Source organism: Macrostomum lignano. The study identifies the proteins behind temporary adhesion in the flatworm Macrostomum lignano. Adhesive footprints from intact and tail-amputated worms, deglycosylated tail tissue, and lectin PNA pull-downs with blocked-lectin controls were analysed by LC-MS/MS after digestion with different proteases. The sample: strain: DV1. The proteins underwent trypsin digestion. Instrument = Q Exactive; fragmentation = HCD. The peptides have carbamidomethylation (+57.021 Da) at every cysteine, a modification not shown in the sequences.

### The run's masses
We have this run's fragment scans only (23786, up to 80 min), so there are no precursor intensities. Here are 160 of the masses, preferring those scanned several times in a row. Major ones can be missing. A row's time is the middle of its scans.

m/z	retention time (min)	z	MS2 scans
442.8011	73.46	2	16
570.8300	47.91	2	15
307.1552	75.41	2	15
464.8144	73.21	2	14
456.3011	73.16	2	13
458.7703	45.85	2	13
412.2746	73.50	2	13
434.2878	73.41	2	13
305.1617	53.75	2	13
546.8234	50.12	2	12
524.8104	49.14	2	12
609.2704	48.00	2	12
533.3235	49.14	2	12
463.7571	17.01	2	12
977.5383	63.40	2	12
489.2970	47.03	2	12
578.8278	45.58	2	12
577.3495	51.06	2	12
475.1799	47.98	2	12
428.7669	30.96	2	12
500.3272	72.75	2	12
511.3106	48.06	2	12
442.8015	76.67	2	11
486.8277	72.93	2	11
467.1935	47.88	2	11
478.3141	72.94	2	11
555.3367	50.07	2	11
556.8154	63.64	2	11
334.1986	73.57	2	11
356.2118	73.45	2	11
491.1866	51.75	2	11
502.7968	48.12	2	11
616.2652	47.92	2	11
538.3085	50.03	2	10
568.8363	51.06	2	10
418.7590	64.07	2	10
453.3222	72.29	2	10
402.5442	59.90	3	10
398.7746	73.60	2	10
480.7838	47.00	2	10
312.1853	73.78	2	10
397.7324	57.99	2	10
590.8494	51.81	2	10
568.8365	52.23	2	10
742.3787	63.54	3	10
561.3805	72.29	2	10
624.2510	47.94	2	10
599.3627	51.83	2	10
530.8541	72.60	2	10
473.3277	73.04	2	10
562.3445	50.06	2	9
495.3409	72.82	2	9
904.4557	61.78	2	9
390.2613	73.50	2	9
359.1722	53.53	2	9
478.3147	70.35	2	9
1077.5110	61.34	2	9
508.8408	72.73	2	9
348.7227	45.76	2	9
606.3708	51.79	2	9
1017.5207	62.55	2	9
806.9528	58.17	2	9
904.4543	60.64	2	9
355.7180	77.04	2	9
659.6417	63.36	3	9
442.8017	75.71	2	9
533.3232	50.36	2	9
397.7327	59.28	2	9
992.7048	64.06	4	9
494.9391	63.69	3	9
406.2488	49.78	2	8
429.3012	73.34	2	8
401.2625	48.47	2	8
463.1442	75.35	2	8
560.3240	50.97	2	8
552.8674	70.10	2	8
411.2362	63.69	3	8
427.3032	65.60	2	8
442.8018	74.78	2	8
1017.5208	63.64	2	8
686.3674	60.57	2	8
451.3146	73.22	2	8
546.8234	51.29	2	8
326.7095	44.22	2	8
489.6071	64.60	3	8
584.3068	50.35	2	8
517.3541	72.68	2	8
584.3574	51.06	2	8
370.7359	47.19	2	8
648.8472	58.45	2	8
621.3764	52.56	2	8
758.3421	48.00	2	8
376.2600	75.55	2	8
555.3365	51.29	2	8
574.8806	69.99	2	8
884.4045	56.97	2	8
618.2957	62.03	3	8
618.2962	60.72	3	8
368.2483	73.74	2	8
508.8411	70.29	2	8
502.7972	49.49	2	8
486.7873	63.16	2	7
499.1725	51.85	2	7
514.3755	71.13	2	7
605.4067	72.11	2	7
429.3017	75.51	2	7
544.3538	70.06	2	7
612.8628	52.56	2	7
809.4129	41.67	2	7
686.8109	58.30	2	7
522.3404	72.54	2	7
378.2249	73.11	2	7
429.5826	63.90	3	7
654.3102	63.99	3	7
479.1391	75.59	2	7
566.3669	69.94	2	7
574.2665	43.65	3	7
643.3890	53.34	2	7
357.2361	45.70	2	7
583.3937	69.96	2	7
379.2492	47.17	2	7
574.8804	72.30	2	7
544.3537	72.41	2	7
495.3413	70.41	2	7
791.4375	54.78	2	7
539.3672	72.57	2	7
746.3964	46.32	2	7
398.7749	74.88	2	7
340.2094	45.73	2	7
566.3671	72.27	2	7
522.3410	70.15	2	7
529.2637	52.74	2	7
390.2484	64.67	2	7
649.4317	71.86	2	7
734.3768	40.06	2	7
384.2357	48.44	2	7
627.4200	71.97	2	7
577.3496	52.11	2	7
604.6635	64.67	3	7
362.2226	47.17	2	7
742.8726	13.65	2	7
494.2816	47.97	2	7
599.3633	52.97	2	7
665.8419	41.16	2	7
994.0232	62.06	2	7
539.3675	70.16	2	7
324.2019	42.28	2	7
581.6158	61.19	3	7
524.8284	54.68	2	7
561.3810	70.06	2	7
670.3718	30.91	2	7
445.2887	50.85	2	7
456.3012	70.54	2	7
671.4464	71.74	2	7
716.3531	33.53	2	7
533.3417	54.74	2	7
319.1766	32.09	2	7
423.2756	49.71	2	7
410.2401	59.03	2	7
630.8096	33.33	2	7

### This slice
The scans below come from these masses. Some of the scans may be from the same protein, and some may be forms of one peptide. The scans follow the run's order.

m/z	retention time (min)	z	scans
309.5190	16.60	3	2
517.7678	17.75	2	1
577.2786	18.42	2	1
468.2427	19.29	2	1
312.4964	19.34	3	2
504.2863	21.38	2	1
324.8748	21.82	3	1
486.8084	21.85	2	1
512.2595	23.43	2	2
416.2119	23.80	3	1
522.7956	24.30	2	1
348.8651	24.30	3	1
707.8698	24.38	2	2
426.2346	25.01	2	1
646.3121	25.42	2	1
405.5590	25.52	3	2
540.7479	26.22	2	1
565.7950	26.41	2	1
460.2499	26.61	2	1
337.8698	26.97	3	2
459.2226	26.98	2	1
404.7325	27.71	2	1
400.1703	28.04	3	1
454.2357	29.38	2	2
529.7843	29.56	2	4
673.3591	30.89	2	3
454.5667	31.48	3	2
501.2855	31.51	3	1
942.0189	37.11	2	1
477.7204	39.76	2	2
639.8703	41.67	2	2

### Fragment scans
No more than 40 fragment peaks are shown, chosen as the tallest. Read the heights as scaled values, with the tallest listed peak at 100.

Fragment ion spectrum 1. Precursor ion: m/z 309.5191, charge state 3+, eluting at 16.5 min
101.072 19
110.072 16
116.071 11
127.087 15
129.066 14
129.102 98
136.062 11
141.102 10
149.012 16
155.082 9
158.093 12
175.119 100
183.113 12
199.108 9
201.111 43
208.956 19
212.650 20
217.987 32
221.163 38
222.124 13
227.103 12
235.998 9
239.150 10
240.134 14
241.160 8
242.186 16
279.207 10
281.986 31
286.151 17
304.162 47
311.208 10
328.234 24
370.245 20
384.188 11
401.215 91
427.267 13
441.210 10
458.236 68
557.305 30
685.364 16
Peak identities:
175.12 → y1 +R
304.16 → y2 +E
401.22 → y3 +P
201.11 → y3++
458.24 → y4 +G
557.31 → y5 +V
685.36 → y6 +Q
242.19 → b2 +LK
370.25 → b3 +Q
158.09 → y1-NH3
286.15 → y2-H2O
384.19 → y3-NH3
441.21 → y4-NH3
127.09 → int. GP-CO
155.08 → int. GP
199.11 → int. PE-CO
227.10 → int. PE
101.07 → imm Q
Best match: LKQVGPER
Chance of being right: 98%
Runners-up: -
From: VWFD domain-containing protein (A0A1I8GGF5)

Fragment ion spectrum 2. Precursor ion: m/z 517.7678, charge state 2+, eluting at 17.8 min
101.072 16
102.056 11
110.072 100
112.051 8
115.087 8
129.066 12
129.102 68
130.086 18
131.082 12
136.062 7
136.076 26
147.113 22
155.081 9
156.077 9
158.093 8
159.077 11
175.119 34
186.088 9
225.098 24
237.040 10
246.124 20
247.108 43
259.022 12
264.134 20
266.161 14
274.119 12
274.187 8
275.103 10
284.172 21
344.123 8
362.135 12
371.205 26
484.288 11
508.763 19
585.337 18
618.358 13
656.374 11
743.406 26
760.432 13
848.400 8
Peak identities:
147.11 → y1 +K
284.17 → y2 +H
371.21 → y3 +S
484.29 → y4 +I
585.34 → y5 +T
656.37 → y6 +A
743.41 → y7 +S
129.10 → y1-H2O
130.09 → y1-NH3
266.16 → y2-H2O
274.12 → b2-H2O
275.10 → b2-NH3
362.14 → b3-NH3
101.07 → a1
264.13 → a2
508.76 → parent-H2O++
131.08 → int. SA-CO
159.08 → int. SA
225.10 → int. SH
110.07 → imm H
136.08 → imm Y
Best match: QYSATISHK
Chance of being right: 99%
Runners-up: -
From: VWFD domain-containing protein (A0A1I8GGF5)

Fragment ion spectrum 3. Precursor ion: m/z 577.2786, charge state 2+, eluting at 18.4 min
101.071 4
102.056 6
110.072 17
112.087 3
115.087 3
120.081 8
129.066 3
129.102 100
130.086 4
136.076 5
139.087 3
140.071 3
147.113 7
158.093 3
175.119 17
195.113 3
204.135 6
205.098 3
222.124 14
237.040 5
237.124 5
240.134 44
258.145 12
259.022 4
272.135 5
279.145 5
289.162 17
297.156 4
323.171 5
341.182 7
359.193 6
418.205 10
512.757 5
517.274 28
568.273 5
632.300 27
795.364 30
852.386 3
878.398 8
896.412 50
Peak identities:
175.12 → y1 +R
289.16 → y2 +N
418.21 → y3 +E
517.27 → y4 +V
632.30 → y5 +D
795.36 → y6 +Y
896.41 → y7 +T
512.76 → y8++ +K
258.15 → b2 +EK
359.19 → b3 +T
158.09 → y1-NH3
272.14 → y2-NH3
878.40 → y7-H2O
240.13 → b2-H2O
341.18 → b3-H2O
102.06 → a1
568.27 → parent-H2O++
112.09 → imm R-NH3
136.08 → imm Y
Best match: EKTYDVENR
Chance of being right: 99%
Runners-up: -
From: VWFD domain-containing protein (A0A1I8GGF5)

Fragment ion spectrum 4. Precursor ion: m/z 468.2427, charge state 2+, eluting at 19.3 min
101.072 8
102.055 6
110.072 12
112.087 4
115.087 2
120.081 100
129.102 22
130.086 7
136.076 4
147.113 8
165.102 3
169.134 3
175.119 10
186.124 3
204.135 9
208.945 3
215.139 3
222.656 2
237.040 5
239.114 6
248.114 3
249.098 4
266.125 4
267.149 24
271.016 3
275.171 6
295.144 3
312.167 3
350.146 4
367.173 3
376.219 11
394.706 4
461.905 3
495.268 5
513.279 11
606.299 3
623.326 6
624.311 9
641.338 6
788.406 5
Peak identities:
147.11 → y1 +K
204.14 → y2 +G
275.17 → y3 +A
376.22 → y4 +T
513.28 → y5 +H
641.34 → y6 +Q
788.41 → y7 +F
394.71 → y7++
295.14 → b2 +FF
129.10 → y1-H2O
130.09 → y1-NH3
186.12 → y2-H2O
495.27 → y5-H2O
623.33 → y6-H2O
624.31 → y6-NH3
312.17 → y6-H2O++
267.15 → a2
239.11 → int. HT
266.13 → int. QH
367.17 → int. QHT
101.07 → imm Q
110.07 → imm H
120.08 → imm F
Best match: FFQHTAGK
Chance of being right: 99%
Runners-up: -
From: VWFD domain-containing protein (A0A1I8GGF5)

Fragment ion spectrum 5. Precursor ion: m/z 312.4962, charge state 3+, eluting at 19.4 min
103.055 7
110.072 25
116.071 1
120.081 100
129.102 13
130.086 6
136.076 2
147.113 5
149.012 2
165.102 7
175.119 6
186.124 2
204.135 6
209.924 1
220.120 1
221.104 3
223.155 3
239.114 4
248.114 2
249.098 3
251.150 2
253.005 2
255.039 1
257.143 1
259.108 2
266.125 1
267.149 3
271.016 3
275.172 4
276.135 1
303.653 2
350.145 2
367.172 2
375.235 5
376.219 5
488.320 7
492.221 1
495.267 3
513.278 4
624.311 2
Same neutral mass as scan 4, in a different charge state and at about the same time. Shared peaks include that scan's y1, y2, y3, y4 and y5.
Peak identities:
147.11 → y1 +K
204.14 → y2 +G
275.17 → y3 +A
376.22 → y4 +T
513.28 → y5 +H
257.14 → y5++
129.10 → y1-H2O
130.09 → y1-NH3
186.12 → y2-H2O
495.27 → y5-H2O
624.31 → y6-NH3
267.15 → a2
221.10 → int. HT-H2O
239.11 → int. HT
266.13 → int. QH
276.14 → int. FQ
367.17 → int. QHT
110.07 → imm H
120.08 → imm F
Best match: FFQHTAGK
Chance of being right: 99%
Runners-up: -
From: VWFD domain-containing protein (A0A1I8GGF5)

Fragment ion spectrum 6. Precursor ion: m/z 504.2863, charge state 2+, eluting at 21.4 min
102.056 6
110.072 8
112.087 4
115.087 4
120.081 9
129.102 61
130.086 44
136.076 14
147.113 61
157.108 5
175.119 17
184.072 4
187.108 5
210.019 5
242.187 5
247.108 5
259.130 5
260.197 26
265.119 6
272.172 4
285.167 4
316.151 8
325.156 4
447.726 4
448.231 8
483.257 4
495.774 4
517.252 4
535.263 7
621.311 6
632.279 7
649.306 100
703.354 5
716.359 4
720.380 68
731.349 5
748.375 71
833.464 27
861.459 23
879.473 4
Peak identities:
147.11 → y1 +K
260.20 → y2 +L
285.17 → b2 +RQ
448.23 → b3 +Y
535.26 → b4 +S
649.31 → b5 +N
325.16 → b5++
748.38 → b6 +V
861.46 → b7 +L
129.10 → y1-H2O
130.09 → y1-NH3
242.19 → y2-H2O
517.25 → b4-H2O
259.13 → b4-H2O++
632.28 → b5-NH3
316.15 → b5-H2O++
731.35 → b6-NH3
621.31 → a5
720.38 → a6
833.46 → a7
495.77 → parent-NH3++
112.09 → imm R-NH3
136.08 → imm Y
Best match: RQYSNVLK
Chance of being right: 99%
Runners-up: -
From: VWFD domain-containing protein (A0A1I8GGF5)

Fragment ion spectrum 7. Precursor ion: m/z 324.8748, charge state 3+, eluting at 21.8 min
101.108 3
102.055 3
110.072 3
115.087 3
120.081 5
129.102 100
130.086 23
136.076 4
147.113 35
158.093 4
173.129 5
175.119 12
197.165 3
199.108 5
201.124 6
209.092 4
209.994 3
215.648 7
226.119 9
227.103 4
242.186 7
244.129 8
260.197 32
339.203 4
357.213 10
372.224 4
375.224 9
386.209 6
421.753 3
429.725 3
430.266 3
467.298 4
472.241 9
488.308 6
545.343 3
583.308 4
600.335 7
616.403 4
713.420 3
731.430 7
Peak identities:
147.11 → y1 +K
260.20 → y2 +L
375.22 → y3 +D
488.31 → y4 +I
616.40 → y5 +K
731.43 → y6 +D
430.27 → y7++ +K
242.19 → b2 +LK
357.21 → b3 +D
713.42 → b6 +KID
129.10 → y1-H2O
130.09 → y1-NH3
421.75 → y7-NH3++
339.20 → b3-H2O
467.30 → b4-H2O
372.22 → int. KDK
472.24 → int. DKID
101.11 → imm K
Best match: LKDKIDLK
Chance of being right: 99%
Runners-up: -
From: VWFD domain-containing protein (A0A1I8GGF5)

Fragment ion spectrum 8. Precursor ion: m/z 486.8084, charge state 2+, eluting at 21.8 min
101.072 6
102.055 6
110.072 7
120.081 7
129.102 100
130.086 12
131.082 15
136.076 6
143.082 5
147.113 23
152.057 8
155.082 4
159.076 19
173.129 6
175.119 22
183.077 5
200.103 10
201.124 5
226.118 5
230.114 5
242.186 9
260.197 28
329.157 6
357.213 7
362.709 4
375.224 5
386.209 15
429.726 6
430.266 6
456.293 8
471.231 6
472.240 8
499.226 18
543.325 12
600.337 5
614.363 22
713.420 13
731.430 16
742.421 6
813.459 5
Same neutral mass as scan 7, in a different charge state and at about the same time. Recurring here: scan 7's b2, b3, b6, y1, y2, y3, y6 and y7++.
Peak identities:
147.11 → y1 +K
260.20 → y2 +L
375.22 → y3 +D
731.43 → y6 +DKI
430.27 → y7++ +K
242.19 → b2 +LK
357.21 → b3 +D
713.42 → b6 +KID
129.10 → y1-H2O
130.09 → y1-NH3
472.24 → int. DKID
Best match: LKDKIDLK
Chance of being right: 99%
Runners-up: -
From: VWFD domain-containing protein (A0A1I8GGF5)

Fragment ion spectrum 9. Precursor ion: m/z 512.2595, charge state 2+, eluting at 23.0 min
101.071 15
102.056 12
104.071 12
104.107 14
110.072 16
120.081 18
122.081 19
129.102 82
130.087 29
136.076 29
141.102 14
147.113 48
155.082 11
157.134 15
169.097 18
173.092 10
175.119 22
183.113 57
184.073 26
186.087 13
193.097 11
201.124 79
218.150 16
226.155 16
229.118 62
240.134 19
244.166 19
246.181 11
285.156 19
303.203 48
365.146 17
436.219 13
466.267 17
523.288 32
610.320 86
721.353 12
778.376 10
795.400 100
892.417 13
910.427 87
Peak identities:
147.11 → y1 +K
246.18 → y2 +V
303.20 → y3 +G
466.27 → y4 +Y
523.29 → y5 +G
610.32 → y6 +S
795.40 → y8 +GQ
910.43 → y9 +D
229.12 → b2 +LD
129.10 → y1-H2O
130.09 → y1-NH3
721.35 → y7-NH3
778.38 → y8-NH3
892.42 → y9-H2O
201.12 → a2
186.09 → int. GQ
365.15 → int. SGYG
101.07 → imm Q
136.08 → imm Y
Best match: LDGQSGYGVK
Chance of being right: 99%
Runners-up: -
From: VWFD domain-containing protein (A0A1I8GGF5)

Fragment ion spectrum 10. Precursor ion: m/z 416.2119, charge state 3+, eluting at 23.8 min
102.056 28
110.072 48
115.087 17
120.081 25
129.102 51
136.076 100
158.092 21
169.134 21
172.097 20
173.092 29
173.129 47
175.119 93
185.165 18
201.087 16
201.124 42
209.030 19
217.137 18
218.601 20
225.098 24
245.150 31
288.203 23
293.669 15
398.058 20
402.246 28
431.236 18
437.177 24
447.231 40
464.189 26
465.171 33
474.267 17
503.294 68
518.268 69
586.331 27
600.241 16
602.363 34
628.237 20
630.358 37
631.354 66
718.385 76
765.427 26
Peak identities:
175.12 → y1 +R
288.20 → y2 +L
402.25 → y3 +N
503.29 → y4 +T
602.36 → y5 +V
765.43 → y6 +Y
158.09 → y1-NH3
464.19 → b4-H2O
465.17 → b4-NH3
628.24 → b5-NH3
102.06 → imm E
110.07 → imm H
136.08 → imm Y
Best match: QESHYVTNLR
Chance of being right: 99%
Runners-up: -
From: VWFD domain-containing protein (A0A1I8GGF5)

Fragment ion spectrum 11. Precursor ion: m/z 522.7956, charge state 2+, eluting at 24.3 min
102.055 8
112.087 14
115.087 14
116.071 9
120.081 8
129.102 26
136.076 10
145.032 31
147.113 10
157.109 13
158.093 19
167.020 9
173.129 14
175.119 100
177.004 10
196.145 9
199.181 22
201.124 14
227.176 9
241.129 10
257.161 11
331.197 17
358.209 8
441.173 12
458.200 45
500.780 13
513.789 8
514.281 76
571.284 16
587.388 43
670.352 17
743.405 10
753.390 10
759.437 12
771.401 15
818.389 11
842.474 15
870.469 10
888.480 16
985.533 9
Peak identities:
175.12 → y1 +R
587.39 → y5
759.44 → y7 +GD
888.48 → y8 +E
458.20 → b4
571.28 → b5 +L
670.35 → b6 +V
771.40 → b7 +T
870.47 → b8 +V
157.11 → y1-H2O
158.09 → y1-NH3
257.16 → y2-NH3
358.21 → y3-NH3
441.17 → b4-NH3
753.39 → b7-H2O
743.41 → a7
842.47 → a8
513.79 → parent-H2O++
514.28 → parent-NH3++
173.13 → int. VT-CO
201.12 → int. VT
102.06 → imm E
112.09 → imm R-NH3
Best match: REGDLVTVR
Chance of being right: 99%
Runners-up: -
From: VWFD domain-containing protein (A0A1I8GGF5)

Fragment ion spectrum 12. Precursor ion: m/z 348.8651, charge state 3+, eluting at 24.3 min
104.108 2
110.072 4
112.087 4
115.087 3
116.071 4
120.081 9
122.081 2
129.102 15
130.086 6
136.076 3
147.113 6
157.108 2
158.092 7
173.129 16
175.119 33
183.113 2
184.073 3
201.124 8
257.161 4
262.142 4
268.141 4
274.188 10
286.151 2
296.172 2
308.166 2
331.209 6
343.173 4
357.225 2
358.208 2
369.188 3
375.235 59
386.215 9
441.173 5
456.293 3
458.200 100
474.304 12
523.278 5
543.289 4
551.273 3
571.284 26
The same neutral mass as scan 11, in a different charge state and at about the same time. The peaks in common include scan 11's b4, b5 and y1.
Peak identities:
175.12 → y1 +R
274.19 → y2 +V
375.24 → y3 +T
474.30 → y4 +V
286.15 → b2 +RE
343.17 → b3 +G
458.20 → b4 +D
571.28 → b5 +L
157.11 → y1-H2O
158.09 → y1-NH3
257.16 → y2-NH3
357.23 → y3-H2O
358.21 → y3-NH3
456.29 → y4-H2O
268.14 → b2-H2O
441.17 → b4-NH3
543.29 → a5
173.13 → int. VT-CO
183.11 → int. VT-H2O
201.12 → int. VT
112.09 → imm R-NH3
Best match: REGDLVTVR
Chance of being right: 99%
Runners-up: -
From: VWFD domain-containing protein (A0A1I8GGF5)

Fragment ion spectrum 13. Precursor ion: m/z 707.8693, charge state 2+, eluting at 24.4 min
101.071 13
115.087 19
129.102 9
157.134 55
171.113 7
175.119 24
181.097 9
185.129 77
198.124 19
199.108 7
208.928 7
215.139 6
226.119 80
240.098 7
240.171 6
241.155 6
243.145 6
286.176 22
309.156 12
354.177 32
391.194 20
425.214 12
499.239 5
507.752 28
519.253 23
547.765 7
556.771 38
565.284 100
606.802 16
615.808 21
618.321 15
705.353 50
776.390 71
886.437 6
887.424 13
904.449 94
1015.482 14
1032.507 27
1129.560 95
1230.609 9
Peak identities:
175.12 → y1 +R
391.19 → y3 +SE
519.25 → y4 +Q
618.32 → y5 +V
705.35 → y6 +S
776.39 → y7 +A
904.45 → y8 +Q
1032.51 → y9 +Q
1129.56 → y10 +P
565.28 → y10++
1230.61 → y11 +T
615.81 → y11++
185.13 → b2 +AL
286.18 → b3 +T
886.44 → y8-H2O
887.42 → y8-NH3
1015.48 → y9-NH3
507.75 → y9-H2O++
556.77 → y10-NH3++
606.80 → y11-H2O++
157.13 → a2
171.11 → int. TP-CO
181.10 → int. TP-H2O
198.12 → int. PQ-CO
199.11 → int. TP
215.14 → int. LT
226.12 → int. PQ
354.18 → int. PQQ
425.21 → int. PQQA
101.07 → imm Q
Best match: ALTPQQASVQSER
Chance of being right: 99%
Runners-up: -
From: VWFD domain-containing protein (A0A1I8GGF5)

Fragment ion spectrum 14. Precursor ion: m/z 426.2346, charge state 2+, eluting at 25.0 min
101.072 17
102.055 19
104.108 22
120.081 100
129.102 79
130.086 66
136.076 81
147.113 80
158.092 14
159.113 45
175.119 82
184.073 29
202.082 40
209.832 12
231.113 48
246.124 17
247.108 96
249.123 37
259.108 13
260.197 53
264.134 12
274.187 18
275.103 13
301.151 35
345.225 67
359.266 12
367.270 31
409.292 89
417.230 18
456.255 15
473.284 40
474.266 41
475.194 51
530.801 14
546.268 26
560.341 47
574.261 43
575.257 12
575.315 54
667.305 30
Peak identities:
147.11 → y1 +K
260.20 → y2 +L
359.27 → y3 +V
560.34 → y5 +SN
129.10 → y1-H2O
130.09 → y1-NH3
275.10 → b2-NH3
475.19 → b4-H2O
574.26 → b5-H2O
575.26 → b5-NH3
101.07 → a1
264.13 → a2
417.23 → parent-H2O++
301.15 → int. SNV
136.08 → imm Y
Best match: QYSNVLK
Chance of being right: 85%
Runners-up: -
From: VWFD domain-containing protein (A0A1I8GGF5)

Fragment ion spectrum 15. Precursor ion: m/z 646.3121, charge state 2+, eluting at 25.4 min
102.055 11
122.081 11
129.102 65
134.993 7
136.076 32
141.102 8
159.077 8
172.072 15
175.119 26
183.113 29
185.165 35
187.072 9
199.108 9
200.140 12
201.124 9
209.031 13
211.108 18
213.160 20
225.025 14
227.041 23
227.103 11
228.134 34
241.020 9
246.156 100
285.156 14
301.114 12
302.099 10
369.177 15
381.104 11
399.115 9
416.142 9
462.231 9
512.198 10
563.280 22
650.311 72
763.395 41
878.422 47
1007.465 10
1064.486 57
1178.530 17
Peak identities:
175.12 → y1 +R
246.16 → y2 +A
462.23 → y4 +TD
563.28 → y5 +T
650.31 → y6 +S
763.40 → y7 +L
878.42 → y8 +D
1007.47 → y9 +E
1064.49 → y10 +G
1178.53 → y11 +N
228.13 → b2 +IN
285.16 → b3 +G
211.11 → b2-NH3
512.20 → b5-NH3
200.14 → a2
159.08 → int. GE-CO
172.07 → int. NG
183.11 → int. LS-H2O
187.07 → int. GE
201.12 → int. LS
301.11 → int. NGE
302.10 → int. GED
416.14 → int. NGED
102.06 → imm E
Best match: INGEDLSTTDAR
Chance of being right: 99%
Runners-up: -
From: VWFD domain-containing protein (A0A1I8GGF5)

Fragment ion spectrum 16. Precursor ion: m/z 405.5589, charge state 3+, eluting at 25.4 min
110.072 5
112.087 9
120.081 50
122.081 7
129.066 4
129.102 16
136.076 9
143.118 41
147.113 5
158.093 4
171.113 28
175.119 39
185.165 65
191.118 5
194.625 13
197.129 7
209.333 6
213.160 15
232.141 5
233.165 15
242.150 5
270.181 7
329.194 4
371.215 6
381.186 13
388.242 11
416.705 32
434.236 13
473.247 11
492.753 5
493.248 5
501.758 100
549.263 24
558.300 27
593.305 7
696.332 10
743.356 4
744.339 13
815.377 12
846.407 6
Peak identities:
175.12 → y1 +R
388.24 → y3 +GR
194.63 → y3++
381.19 → y7++
416.71 → y8++ +A
473.25 → y9++ +L
501.76 → y10++ +G
558.30 → y11++ +L
213.16 → b2 +VL
270.18 → b3 +G
158.09 → y1-NH3
371.22 → y3-NH3
743.36 → y7-H2O
744.34 → y7-NH3
815.38 → y8-NH3
492.75 → y10-H2O++
493.25 → y10-NH3++
185.17 → a2
129.07 → int. AG
143.12 → int. LG-CO
171.11 → int. LG
242.15 → int. GLA
112.09 → imm R-NH3
Best match: VLGLAGSNDGRR
Chance of being right: 99%
Runners-up: -
From: VWFD domain-containing protein (A0A1I8GGF5)

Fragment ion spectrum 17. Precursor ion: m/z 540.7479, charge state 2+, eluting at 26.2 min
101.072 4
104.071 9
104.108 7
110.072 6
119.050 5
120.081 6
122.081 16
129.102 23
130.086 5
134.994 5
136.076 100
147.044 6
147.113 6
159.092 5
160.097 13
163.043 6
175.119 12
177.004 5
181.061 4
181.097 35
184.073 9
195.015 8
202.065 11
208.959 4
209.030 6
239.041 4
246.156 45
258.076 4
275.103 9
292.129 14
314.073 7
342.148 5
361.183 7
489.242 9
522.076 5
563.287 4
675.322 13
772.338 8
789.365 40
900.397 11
Peak identities:
175.12 → y1 +R
246.16 → y2 +A
361.18 → y3 +D
489.24 → y4 +Q
675.32 → y5 +W
789.37 → y6 +N
292.13 → b2 +YQ
772.34 → y6-NH3
900.40 → y7-NH3
275.10 → b2-NH3
101.07 → imm Q
136.08 → imm Y
159.09 → imm W
Best match: YQNWQDAR
Chance of being right: 99%
Runners-up: -
From: VWFD domain-containing protein (A0A1I8GGF5)

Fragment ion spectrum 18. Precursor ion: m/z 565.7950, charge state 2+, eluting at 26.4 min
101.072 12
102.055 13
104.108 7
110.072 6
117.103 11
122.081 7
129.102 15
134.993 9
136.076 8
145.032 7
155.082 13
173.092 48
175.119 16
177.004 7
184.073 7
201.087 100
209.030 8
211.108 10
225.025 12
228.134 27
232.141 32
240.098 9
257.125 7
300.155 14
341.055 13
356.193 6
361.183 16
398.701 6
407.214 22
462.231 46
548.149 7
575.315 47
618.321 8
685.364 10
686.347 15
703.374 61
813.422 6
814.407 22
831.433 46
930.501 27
Peak identities:
175.12 → y1 +R
232.14 → y2 +G
361.18 → y3 +E
462.23 → y4 +T
575.32 → y5 +L
703.37 → y6 +Q
831.43 → y7 +Q
930.50 → y8 +V
201.09 → b2 +AE
300.16 → b3 +V
685.36 → y6-H2O
686.35 → y6-NH3
813.42 → y7-H2O
814.41 → y7-NH3
407.21 → y7-H2O++
173.09 → a2
228.13 → int. VQ
257.13 → int. QQ
356.19 → int. VQQ
101.07 → imm Q
102.06 → imm E
Best match: AEVQQLTEGR
Chance of being right: 99%
Runners-up: -
From: VWFD domain-containing protein (A0A1I8GGF5)

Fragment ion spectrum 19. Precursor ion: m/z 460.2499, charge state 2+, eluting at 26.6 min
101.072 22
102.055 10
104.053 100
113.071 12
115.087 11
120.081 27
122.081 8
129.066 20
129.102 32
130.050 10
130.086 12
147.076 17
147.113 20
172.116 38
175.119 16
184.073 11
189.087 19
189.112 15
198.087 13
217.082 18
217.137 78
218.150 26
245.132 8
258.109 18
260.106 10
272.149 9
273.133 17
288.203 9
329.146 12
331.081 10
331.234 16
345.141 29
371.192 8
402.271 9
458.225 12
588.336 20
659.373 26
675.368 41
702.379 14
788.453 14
Peak identities:
147.11 → y1 +K
218.15 → y2 +A
331.23 → y3 +I
588.34 → y5 +EQ
675.37 → y6 +S
788.45 → y7 +L
245.13 → b2 +ML
129.10 → y1-H2O
130.09 → y1-NH3
217.14 → a2
189.09 → int. SE-CO
217.08 → int. SE
258.11 → int. EQ
345.14 → int. SEQ
371.19 → int. EQI
458.23 → int. LSEQ
101.07 → imm Q
102.06 → imm E
104.05 → imm M
Best match: MLSEQIAK
Chance of being right: 95%
Runners-up: -
From: VWFD domain-containing protein (A0A1I8GGF5)

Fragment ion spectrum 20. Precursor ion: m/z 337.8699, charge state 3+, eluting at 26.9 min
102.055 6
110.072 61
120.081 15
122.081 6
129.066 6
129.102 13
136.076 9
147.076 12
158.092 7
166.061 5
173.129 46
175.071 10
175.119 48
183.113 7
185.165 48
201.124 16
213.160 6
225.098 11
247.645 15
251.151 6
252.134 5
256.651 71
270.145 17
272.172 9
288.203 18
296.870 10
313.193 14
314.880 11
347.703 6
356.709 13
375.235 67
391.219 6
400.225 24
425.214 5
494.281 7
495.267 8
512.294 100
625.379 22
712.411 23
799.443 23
Peak identities:
175.12 → y1 +R
288.20 → y2 +L
375.24 → y3 +S
512.29 → y4 +H
256.65 → y4++
625.38 → y5 +I
313.19 → y5++
712.41 → y6 +S
356.71 → y6++
799.44 → y7 +S
400.23 → y7++
213.16 → b2 +VL
158.09 → y1-NH3
494.28 → y4-H2O
495.27 → y4-NH3
247.65 → y4-H2O++
347.70 → y6-H2O++
391.22 → y7-H2O++
185.17 → a2
147.08 → int. SS-CO
173.13 → int. LS-CO
175.07 → int. SS
183.11 → int. LS-H2O
201.12 → int. LS
225.10 → int. HS
251.15 → int. IH
425.21 → int. SSIH
110.07 → imm H
Best match: VLSSIHSLR
Chance of being right: 99%
Runners-up: -
From: VWFD domain-containing protein (A0A1I8GGF5)

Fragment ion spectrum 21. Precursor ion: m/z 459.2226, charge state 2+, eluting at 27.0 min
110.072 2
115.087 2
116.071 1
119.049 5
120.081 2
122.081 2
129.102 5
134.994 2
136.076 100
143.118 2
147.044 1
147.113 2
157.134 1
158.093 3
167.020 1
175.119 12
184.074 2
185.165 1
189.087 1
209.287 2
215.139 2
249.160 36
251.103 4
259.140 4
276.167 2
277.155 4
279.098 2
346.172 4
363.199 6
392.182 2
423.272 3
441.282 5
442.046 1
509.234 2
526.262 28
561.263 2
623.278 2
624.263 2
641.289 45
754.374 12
Peak identities:
175.12 → y1 +R
276.17 → y2 +T
363.20 → y3 +S
526.26 → y4 +Y
641.29 → y5 +D
754.37 → y6 +L
277.16 → b2 +YL
392.18 → b3 +D
158.09 → y1-NH3
346.17 → y3-NH3
509.23 → y4-NH3
623.28 → y5-H2O
624.26 → b5-H2O
249.16 → a2
189.09 → int. ST
251.10 → int. YS
279.10 → int. DY
136.08 → imm Y
Best match: YLDYSTR
Chance of being right: 99%
Runners-up: -
From: VWFD domain-containing protein (A0A1I8GGF5)

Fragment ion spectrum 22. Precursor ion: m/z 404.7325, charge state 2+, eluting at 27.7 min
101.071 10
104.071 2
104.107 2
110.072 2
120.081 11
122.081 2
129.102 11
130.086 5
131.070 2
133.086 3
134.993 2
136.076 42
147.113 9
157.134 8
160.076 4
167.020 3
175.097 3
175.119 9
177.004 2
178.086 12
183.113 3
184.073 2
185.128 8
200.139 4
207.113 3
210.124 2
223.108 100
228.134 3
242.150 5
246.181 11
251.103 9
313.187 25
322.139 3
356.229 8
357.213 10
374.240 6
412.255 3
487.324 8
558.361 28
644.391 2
Peak identities:
147.11 → y1 +K
246.18 → y2 +V
374.24 → y3 +Q
487.32 → y4 +I
558.36 → y5 +A
251.10 → b2 +SY
322.14 → b3 +A
129.10 → y1-H2O
130.09 → y1-NH3
356.23 → y3-H2O
357.21 → y3-NH3
223.11 → a2
157.13 → int. AI-CO
185.13 → int. AI
200.14 → int. QV-CO
228.13 → int. QV
242.15 → int. IQ
313.19 → int. AIQ
412.26 → int. AIQV
101.07 → imm Q
136.08 → imm Y
Best match: SYAIQVK
Chance of being right: 99%
Runners-up: -
From: VWFD domain-containing protein (A0A1I8GGF5)

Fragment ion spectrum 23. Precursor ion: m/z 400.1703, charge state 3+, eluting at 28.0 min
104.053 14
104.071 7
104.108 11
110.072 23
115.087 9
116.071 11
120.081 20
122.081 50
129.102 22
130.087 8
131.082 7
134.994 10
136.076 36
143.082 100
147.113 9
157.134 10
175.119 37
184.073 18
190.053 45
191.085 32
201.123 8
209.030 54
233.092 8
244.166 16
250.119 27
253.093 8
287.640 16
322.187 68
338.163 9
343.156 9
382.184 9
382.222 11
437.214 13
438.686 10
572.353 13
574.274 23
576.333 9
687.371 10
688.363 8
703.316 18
Peak identities:
175.12 → y1 +R
322.19 → y2 +F
437.21 → y3 +D
574.27 → y4 +H
287.64 → y4++
703.32 → y5 +E
343.16 → y5-H2O++
191.09 → a2
104.05 → imm M
110.07 → imm H
120.08 → imm F
136.08 → imm Y
Best match: SMNYEHDFR
Chance of being right: 99%
Runners-up: -
From: VWFD domain-containing protein (A0A1I8GGF5)

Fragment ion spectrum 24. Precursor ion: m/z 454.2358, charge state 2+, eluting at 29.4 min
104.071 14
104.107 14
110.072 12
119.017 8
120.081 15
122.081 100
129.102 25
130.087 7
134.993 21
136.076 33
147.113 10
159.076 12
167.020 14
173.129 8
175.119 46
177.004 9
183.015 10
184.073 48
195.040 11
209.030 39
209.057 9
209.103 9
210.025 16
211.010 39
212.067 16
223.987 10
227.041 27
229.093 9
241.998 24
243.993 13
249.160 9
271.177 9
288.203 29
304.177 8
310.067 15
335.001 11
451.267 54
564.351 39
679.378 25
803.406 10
Peak identities:
175.12 → y1 +R
288.20 → y2 +I
451.27 → y3 +Y
564.35 → y4 +L
679.38 → y5 +D
229.09 → b2 +NN
271.18 → y2-NH3
212.07 → b2-NH3
136.08 → imm Y
Best match: NNDLYIR
Chance of being right: 99%
Runners-up: -
From: VWFD domain-containing protein (A0A1I8GGF5)

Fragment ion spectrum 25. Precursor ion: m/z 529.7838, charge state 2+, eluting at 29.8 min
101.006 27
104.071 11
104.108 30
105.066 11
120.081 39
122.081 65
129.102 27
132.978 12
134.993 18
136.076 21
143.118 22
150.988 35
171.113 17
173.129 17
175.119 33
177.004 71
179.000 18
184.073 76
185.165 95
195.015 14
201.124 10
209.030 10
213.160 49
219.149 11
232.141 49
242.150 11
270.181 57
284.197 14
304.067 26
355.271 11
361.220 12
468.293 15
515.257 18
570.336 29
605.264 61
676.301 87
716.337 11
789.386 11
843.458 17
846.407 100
Compared with scan 16, this peptide measures about 156.10 Da lighter. Shared peaks include scan 16's b2, b3 and y1. Shifted by that mass: that scan's y3 to 232.14 (y2 here).
Peak identities:
175.12 → y1 +R
232.14 → y2 +G
605.26 → y6
676.30 → y7 +A
789.39 → y8 +L
846.41 → y9 +G
213.16 → b2 +VL
270.18 → b3 +G
185.17 → a2
143.12 → int. LG-CO
171.11 → int. LG
242.15 → int. GLA
284.20 → int. LGL
Best match: VLGLAGSNDGR
Chance of being right: 99%
Runners-up: -
From: VWFD domain-containing protein (A0A1I8GGF5)

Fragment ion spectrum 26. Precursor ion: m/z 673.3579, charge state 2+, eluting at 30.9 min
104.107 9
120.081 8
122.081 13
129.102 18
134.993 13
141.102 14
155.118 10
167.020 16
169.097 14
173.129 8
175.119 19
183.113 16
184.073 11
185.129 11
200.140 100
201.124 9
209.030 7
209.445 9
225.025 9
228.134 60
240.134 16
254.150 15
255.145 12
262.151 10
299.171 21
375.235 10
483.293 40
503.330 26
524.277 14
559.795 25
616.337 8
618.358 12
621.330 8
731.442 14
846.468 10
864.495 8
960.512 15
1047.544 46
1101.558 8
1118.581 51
Peak identities:
175.12 → y1 +R
262.15 → y2 +S
375.24 → y3 +L
503.33 → y4 +K
618.36 → y5 +D
731.44 → y6 +I
846.47 → y7 +D
960.51 → y8 +N
1047.54 → y9 +S
524.28 → y9++
1118.58 → y10 +A
559.80 → y10++
616.34 → y11++ +L
228.13 → b2 +NL
299.17 → b3 +A
1101.56 → y10-NH3
200.14 → a2
173.13 → int. LS-CO
183.11 → int. LS-H2O
185.13 → int. LA
201.12 → int. LS
Best match: NLASNDIDKLSR
Chance of being right: 99%
Runners-up: -
From: VWFD domain-containing protein (A0A1I8GGF5)

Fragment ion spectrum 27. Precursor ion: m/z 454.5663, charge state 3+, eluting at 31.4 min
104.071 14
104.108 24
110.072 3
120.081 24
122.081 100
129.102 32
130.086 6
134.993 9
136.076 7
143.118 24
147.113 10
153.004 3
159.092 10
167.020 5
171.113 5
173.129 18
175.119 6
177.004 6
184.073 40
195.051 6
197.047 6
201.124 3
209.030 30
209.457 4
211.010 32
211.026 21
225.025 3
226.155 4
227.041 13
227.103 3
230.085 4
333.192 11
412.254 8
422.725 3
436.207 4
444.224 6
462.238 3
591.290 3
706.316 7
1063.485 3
Peak identities:
147.11 → y1 +K
333.19 → y2 +W
462.24 → y3 +E
1063.49 → y8
171.11 → b2 +AV
129.10 → y1-H2O
130.09 → y1-NH3
444.22 → y3-H2O
591.29 → y4-H2O
706.32 → y5-NH3
143.12 → a2
120.08 → imm F
159.09 → imm W
Best match: AVKPENNFEWK
Chance of being right: 99%
Runners-up: -
From: VWFD domain-containing protein (A0A1I8GGF5)

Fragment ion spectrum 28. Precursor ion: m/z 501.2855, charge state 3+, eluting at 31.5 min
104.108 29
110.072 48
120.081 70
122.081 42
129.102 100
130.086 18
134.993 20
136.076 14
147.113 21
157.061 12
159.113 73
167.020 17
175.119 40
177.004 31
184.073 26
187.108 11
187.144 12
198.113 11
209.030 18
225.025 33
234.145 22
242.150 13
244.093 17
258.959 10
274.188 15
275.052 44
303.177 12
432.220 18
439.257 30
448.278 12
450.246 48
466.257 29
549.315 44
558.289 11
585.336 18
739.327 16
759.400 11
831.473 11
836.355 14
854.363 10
Peak identities:
147.11 → y1 +K
234.15 → y2 +S
448.28 → y4 +TI
585.34 → y5 +H
831.47 → y7 +FV
187.11 → b2 +SV
558.29 → b5 +KDQ
129.10 → y1-H2O
130.09 → y1-NH3
159.11 → a2
110.07 → imm H
120.08 → imm F
Best match: SVKDQIFVHTISK
Chance of being right: 99%
Runners-up: -
From: VWFD domain-containing protein (A0A1I8GGF5)

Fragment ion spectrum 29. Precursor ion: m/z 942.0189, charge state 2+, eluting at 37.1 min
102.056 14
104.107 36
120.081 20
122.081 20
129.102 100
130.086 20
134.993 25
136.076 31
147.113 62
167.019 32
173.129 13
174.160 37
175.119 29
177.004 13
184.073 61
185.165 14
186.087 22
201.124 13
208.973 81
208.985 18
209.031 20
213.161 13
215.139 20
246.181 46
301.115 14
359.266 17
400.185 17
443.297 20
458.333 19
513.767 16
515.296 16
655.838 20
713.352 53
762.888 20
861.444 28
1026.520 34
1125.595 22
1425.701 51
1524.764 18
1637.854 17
Peak identities:
147.11 → y1 +K
246.18 → y2 +V
359.27 → y3 +I
458.33 → y4 +V
515.30 → b5
1026.52 → b10
513.77 → b10++
1125.60 → b11 +V
655.84 → b13++ +NA
1425.70 → b14 +D
713.35 → b14++
1524.76 → b15 +V
762.89 → b15++
1637.85 → b16 +I
129.10 → y1-H2O
130.09 → y1-NH3
301.12 → int. NAD
400.19 → int. VNAD
102.06 → imm E
Best match: SGLTRPEEGVVNADVIVK
Chance of being right: 90%
Runners-up: -
From: VWFD domain-containing protein (A0A1I8GGF5)

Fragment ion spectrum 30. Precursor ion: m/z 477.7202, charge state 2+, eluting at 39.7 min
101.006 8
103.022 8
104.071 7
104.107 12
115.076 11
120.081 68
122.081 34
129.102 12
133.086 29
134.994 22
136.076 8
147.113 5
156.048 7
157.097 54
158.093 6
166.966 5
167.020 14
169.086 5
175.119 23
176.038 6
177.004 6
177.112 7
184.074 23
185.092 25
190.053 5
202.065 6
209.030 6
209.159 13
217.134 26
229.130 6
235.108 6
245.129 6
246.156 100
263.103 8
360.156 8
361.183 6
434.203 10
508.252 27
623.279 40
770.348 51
Peak identities:
175.12 → y1 +R
246.16 → y2 +A
361.18 → y3 +D
508.25 → y4 +F
623.28 → y5 +D
770.35 → y6 +F
434.20 → y7++ +P
185.09 → b2 +SP
158.09 → y1-NH3
229.13 → y2-NH3
157.10 → a2
217.13 → int. PF-CO
235.11 → int. FD-CO
245.13 → int. PF
263.10 → int. FD
360.16 → int. PFD
120.08 → imm F
Best match: SPFDFDAR
Chance of being right: 99%
Runners-up: -
From: VWFD domain-containing protein (A0A1I8GGF5)

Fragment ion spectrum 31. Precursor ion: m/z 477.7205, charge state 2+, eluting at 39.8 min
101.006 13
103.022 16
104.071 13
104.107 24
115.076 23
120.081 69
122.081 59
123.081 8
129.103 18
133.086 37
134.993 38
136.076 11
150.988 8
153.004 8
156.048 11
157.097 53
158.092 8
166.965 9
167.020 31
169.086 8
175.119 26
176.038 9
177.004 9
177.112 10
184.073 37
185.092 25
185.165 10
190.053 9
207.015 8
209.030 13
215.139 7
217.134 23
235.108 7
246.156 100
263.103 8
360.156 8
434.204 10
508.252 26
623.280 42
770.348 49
The same precursor as scan 30 and at about the same time. Recurring here: that scan's b2, y1, y2, y4, y5, y6 and y7++.
Peak identities:
175.12 → y1 +R
246.16 → y2 +A
508.25 → y4 +FD
623.28 → y5 +D
770.35 → y6 +F
434.20 → y7++ +P
185.09 → b2 +SP
158.09 → y1-NH3
157.10 → a2
235.11 → int. FD-CO
263.10 → int. FD
360.16 → int. PFD
120.08 → imm F
Best match: SPFDFDAR
Chance of being right: 99%
Runners-up: -
From: VWFD domain-containing protein (A0A1I8GGF5)

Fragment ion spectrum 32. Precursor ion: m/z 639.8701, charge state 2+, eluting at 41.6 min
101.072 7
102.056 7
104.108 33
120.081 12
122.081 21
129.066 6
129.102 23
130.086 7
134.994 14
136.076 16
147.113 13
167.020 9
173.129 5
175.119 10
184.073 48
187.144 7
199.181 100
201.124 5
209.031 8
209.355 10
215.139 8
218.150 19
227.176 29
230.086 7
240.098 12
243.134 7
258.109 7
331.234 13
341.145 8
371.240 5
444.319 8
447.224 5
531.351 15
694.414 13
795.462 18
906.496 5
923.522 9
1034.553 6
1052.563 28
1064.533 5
Peak identities:
147.11 → y1 +K
218.15 → y2 +A
331.23 → y3 +I
444.32 → y4 +L
531.35 → y5 +S
694.41 → y6 +Y
795.46 → y7 +T
923.52 → y8 +Q
1052.56 → y9 +E
227.18 → b2 +LI
129.10 → y1-H2O
130.09 → y1-NH3
201.12 → y2-NH3
906.50 → y8-NH3
1034.55 → y9-H2O
199.18 → a2
215.14 → int. IE-CO
240.10 → int. EQ-H2O
243.13 → int. IE
258.11 → int. EQ
101.07 → imm Q
102.06 → imm E
136.08 → imm Y
Best match: LIEQTYSLIAK
Chance of being right: 99%
Runners-up: -
From: VWFD domain-containing protein (A0A1I8GGF5)

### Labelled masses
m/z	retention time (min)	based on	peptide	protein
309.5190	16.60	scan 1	LKQVGPER	VWFD domain-containing protein (A0A1I8GGF5)
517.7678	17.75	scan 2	QYSATISHK	VWFD domain-containing protein (A0A1I8GGF5)
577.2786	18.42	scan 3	EKTYDVENR	VWFD domain-containing protein (A0A1I8GGF5)
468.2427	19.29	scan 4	FFQHTAGK	VWFD domain-containing protein (A0A1I8GGF5)
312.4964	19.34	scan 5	FFQHTAGK	VWFD domain-containing protein (A0A1I8GGF5)
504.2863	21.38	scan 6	RQYSNVLK	VWFD domain-containing protein (A0A1I8GGF5)
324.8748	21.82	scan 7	LKDKIDLK	VWFD domain-containing protein (A0A1I8GGF5)
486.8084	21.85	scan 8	LKDKIDLK	VWFD domain-containing protein (A0A1I8GGF5)
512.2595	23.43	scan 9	LDGQSGYGVK	VWFD domain-containing protein (A0A1I8GGF5)
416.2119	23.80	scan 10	QESHYVTNLR	VWFD domain-containing protein (A0A1I8GGF5)
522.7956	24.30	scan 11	REGDLVTVR	VWFD domain-containing protein (A0A1I8GGF5)
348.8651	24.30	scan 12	REGDLVTVR	VWFD domain-containing protein (A0A1I8GGF5)
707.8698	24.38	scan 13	ALTPQQASVQSER	VWFD domain-containing protein (A0A1I8GGF5)
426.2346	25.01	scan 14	QYSNVLK	VWFD domain-containing protein (A0A1I8GGF5)
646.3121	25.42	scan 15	INGEDLSTTDAR	VWFD domain-containing protein (A0A1I8GGF5)
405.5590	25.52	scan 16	VLGLAGSNDGRR	VWFD domain-containing protein (A0A1I8GGF5)
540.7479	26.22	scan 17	YQNWQDAR	VWFD domain-containing protein (A0A1I8GGF5)
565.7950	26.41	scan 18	AEVQQLTEGR	VWFD domain-containing protein (A0A1I8GGF5)
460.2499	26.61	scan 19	MLSEQIAK	VWFD domain-containing protein (A0A1I8GGF5)
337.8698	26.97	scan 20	VLSSIHSLR	VWFD domain-containing protein (A0A1I8GGF5)
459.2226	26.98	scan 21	YLDYSTR	VWFD domain-containing protein (A0A1I8GGF5)
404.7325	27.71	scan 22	SYAIQVK	VWFD domain-containing protein (A0A1I8GGF5)
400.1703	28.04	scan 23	SMNYEHDFR	VWFD domain-containing protein (A0A1I8GGF5)
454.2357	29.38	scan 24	NNDLYIR	VWFD domain-containing protein (A0A1I8GGF5)
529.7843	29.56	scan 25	VLGLAGSNDGR	VWFD domain-containing protein (A0A1I8GGF5)
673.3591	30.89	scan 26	NLASNDIDKLSR	VWFD domain-containing protein (A0A1I8GGF5)
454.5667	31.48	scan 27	AVKPENNFEWK	VWFD domain-containing protein (A0A1I8GGF5)
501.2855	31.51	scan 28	SVKDQIFVHTISK	VWFD domain-containing protein (A0A1I8GGF5)
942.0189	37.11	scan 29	SGLTRPEEGVVNADVIVK	VWFD domain-containing protein (A0A1I8GGF5)
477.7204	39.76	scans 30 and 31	SPFDFDAR	VWFD domain-containing protein (A0A1I8GGF5)
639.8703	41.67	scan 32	LIEQTYSLIAK	VWFD domain-containing protein (A0A1I8GGF5)

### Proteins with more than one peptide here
- Scans 1, 2, 3, 4, 5, 6, 7, 8, 9, 10, 11, 12, 13, 14, 15, 16, 17, 18, 19, 20, 21, 22, 23, 24, 25, 26, 27, 28, 29, 30, 31 and 32: 28 peptides of VWFD domain-containing protein (A0A1I8GGF5). These scans cover residues 669-676, 736-746, 855-864, 954-961, 967-979, 1258-1266, 1276-1283, 1385-1391, 1399-1406, 1448-1465, 1471-1487, 1501-1509, 1661-1667, 2140-2150, 2217-2224, 2329-2337, 2394-2401, 2438-2447, 2525-2546, 3022-3033, 3041-3047, 3475-3483, 3515-3526 and 3797-3809 of its 3924 residues.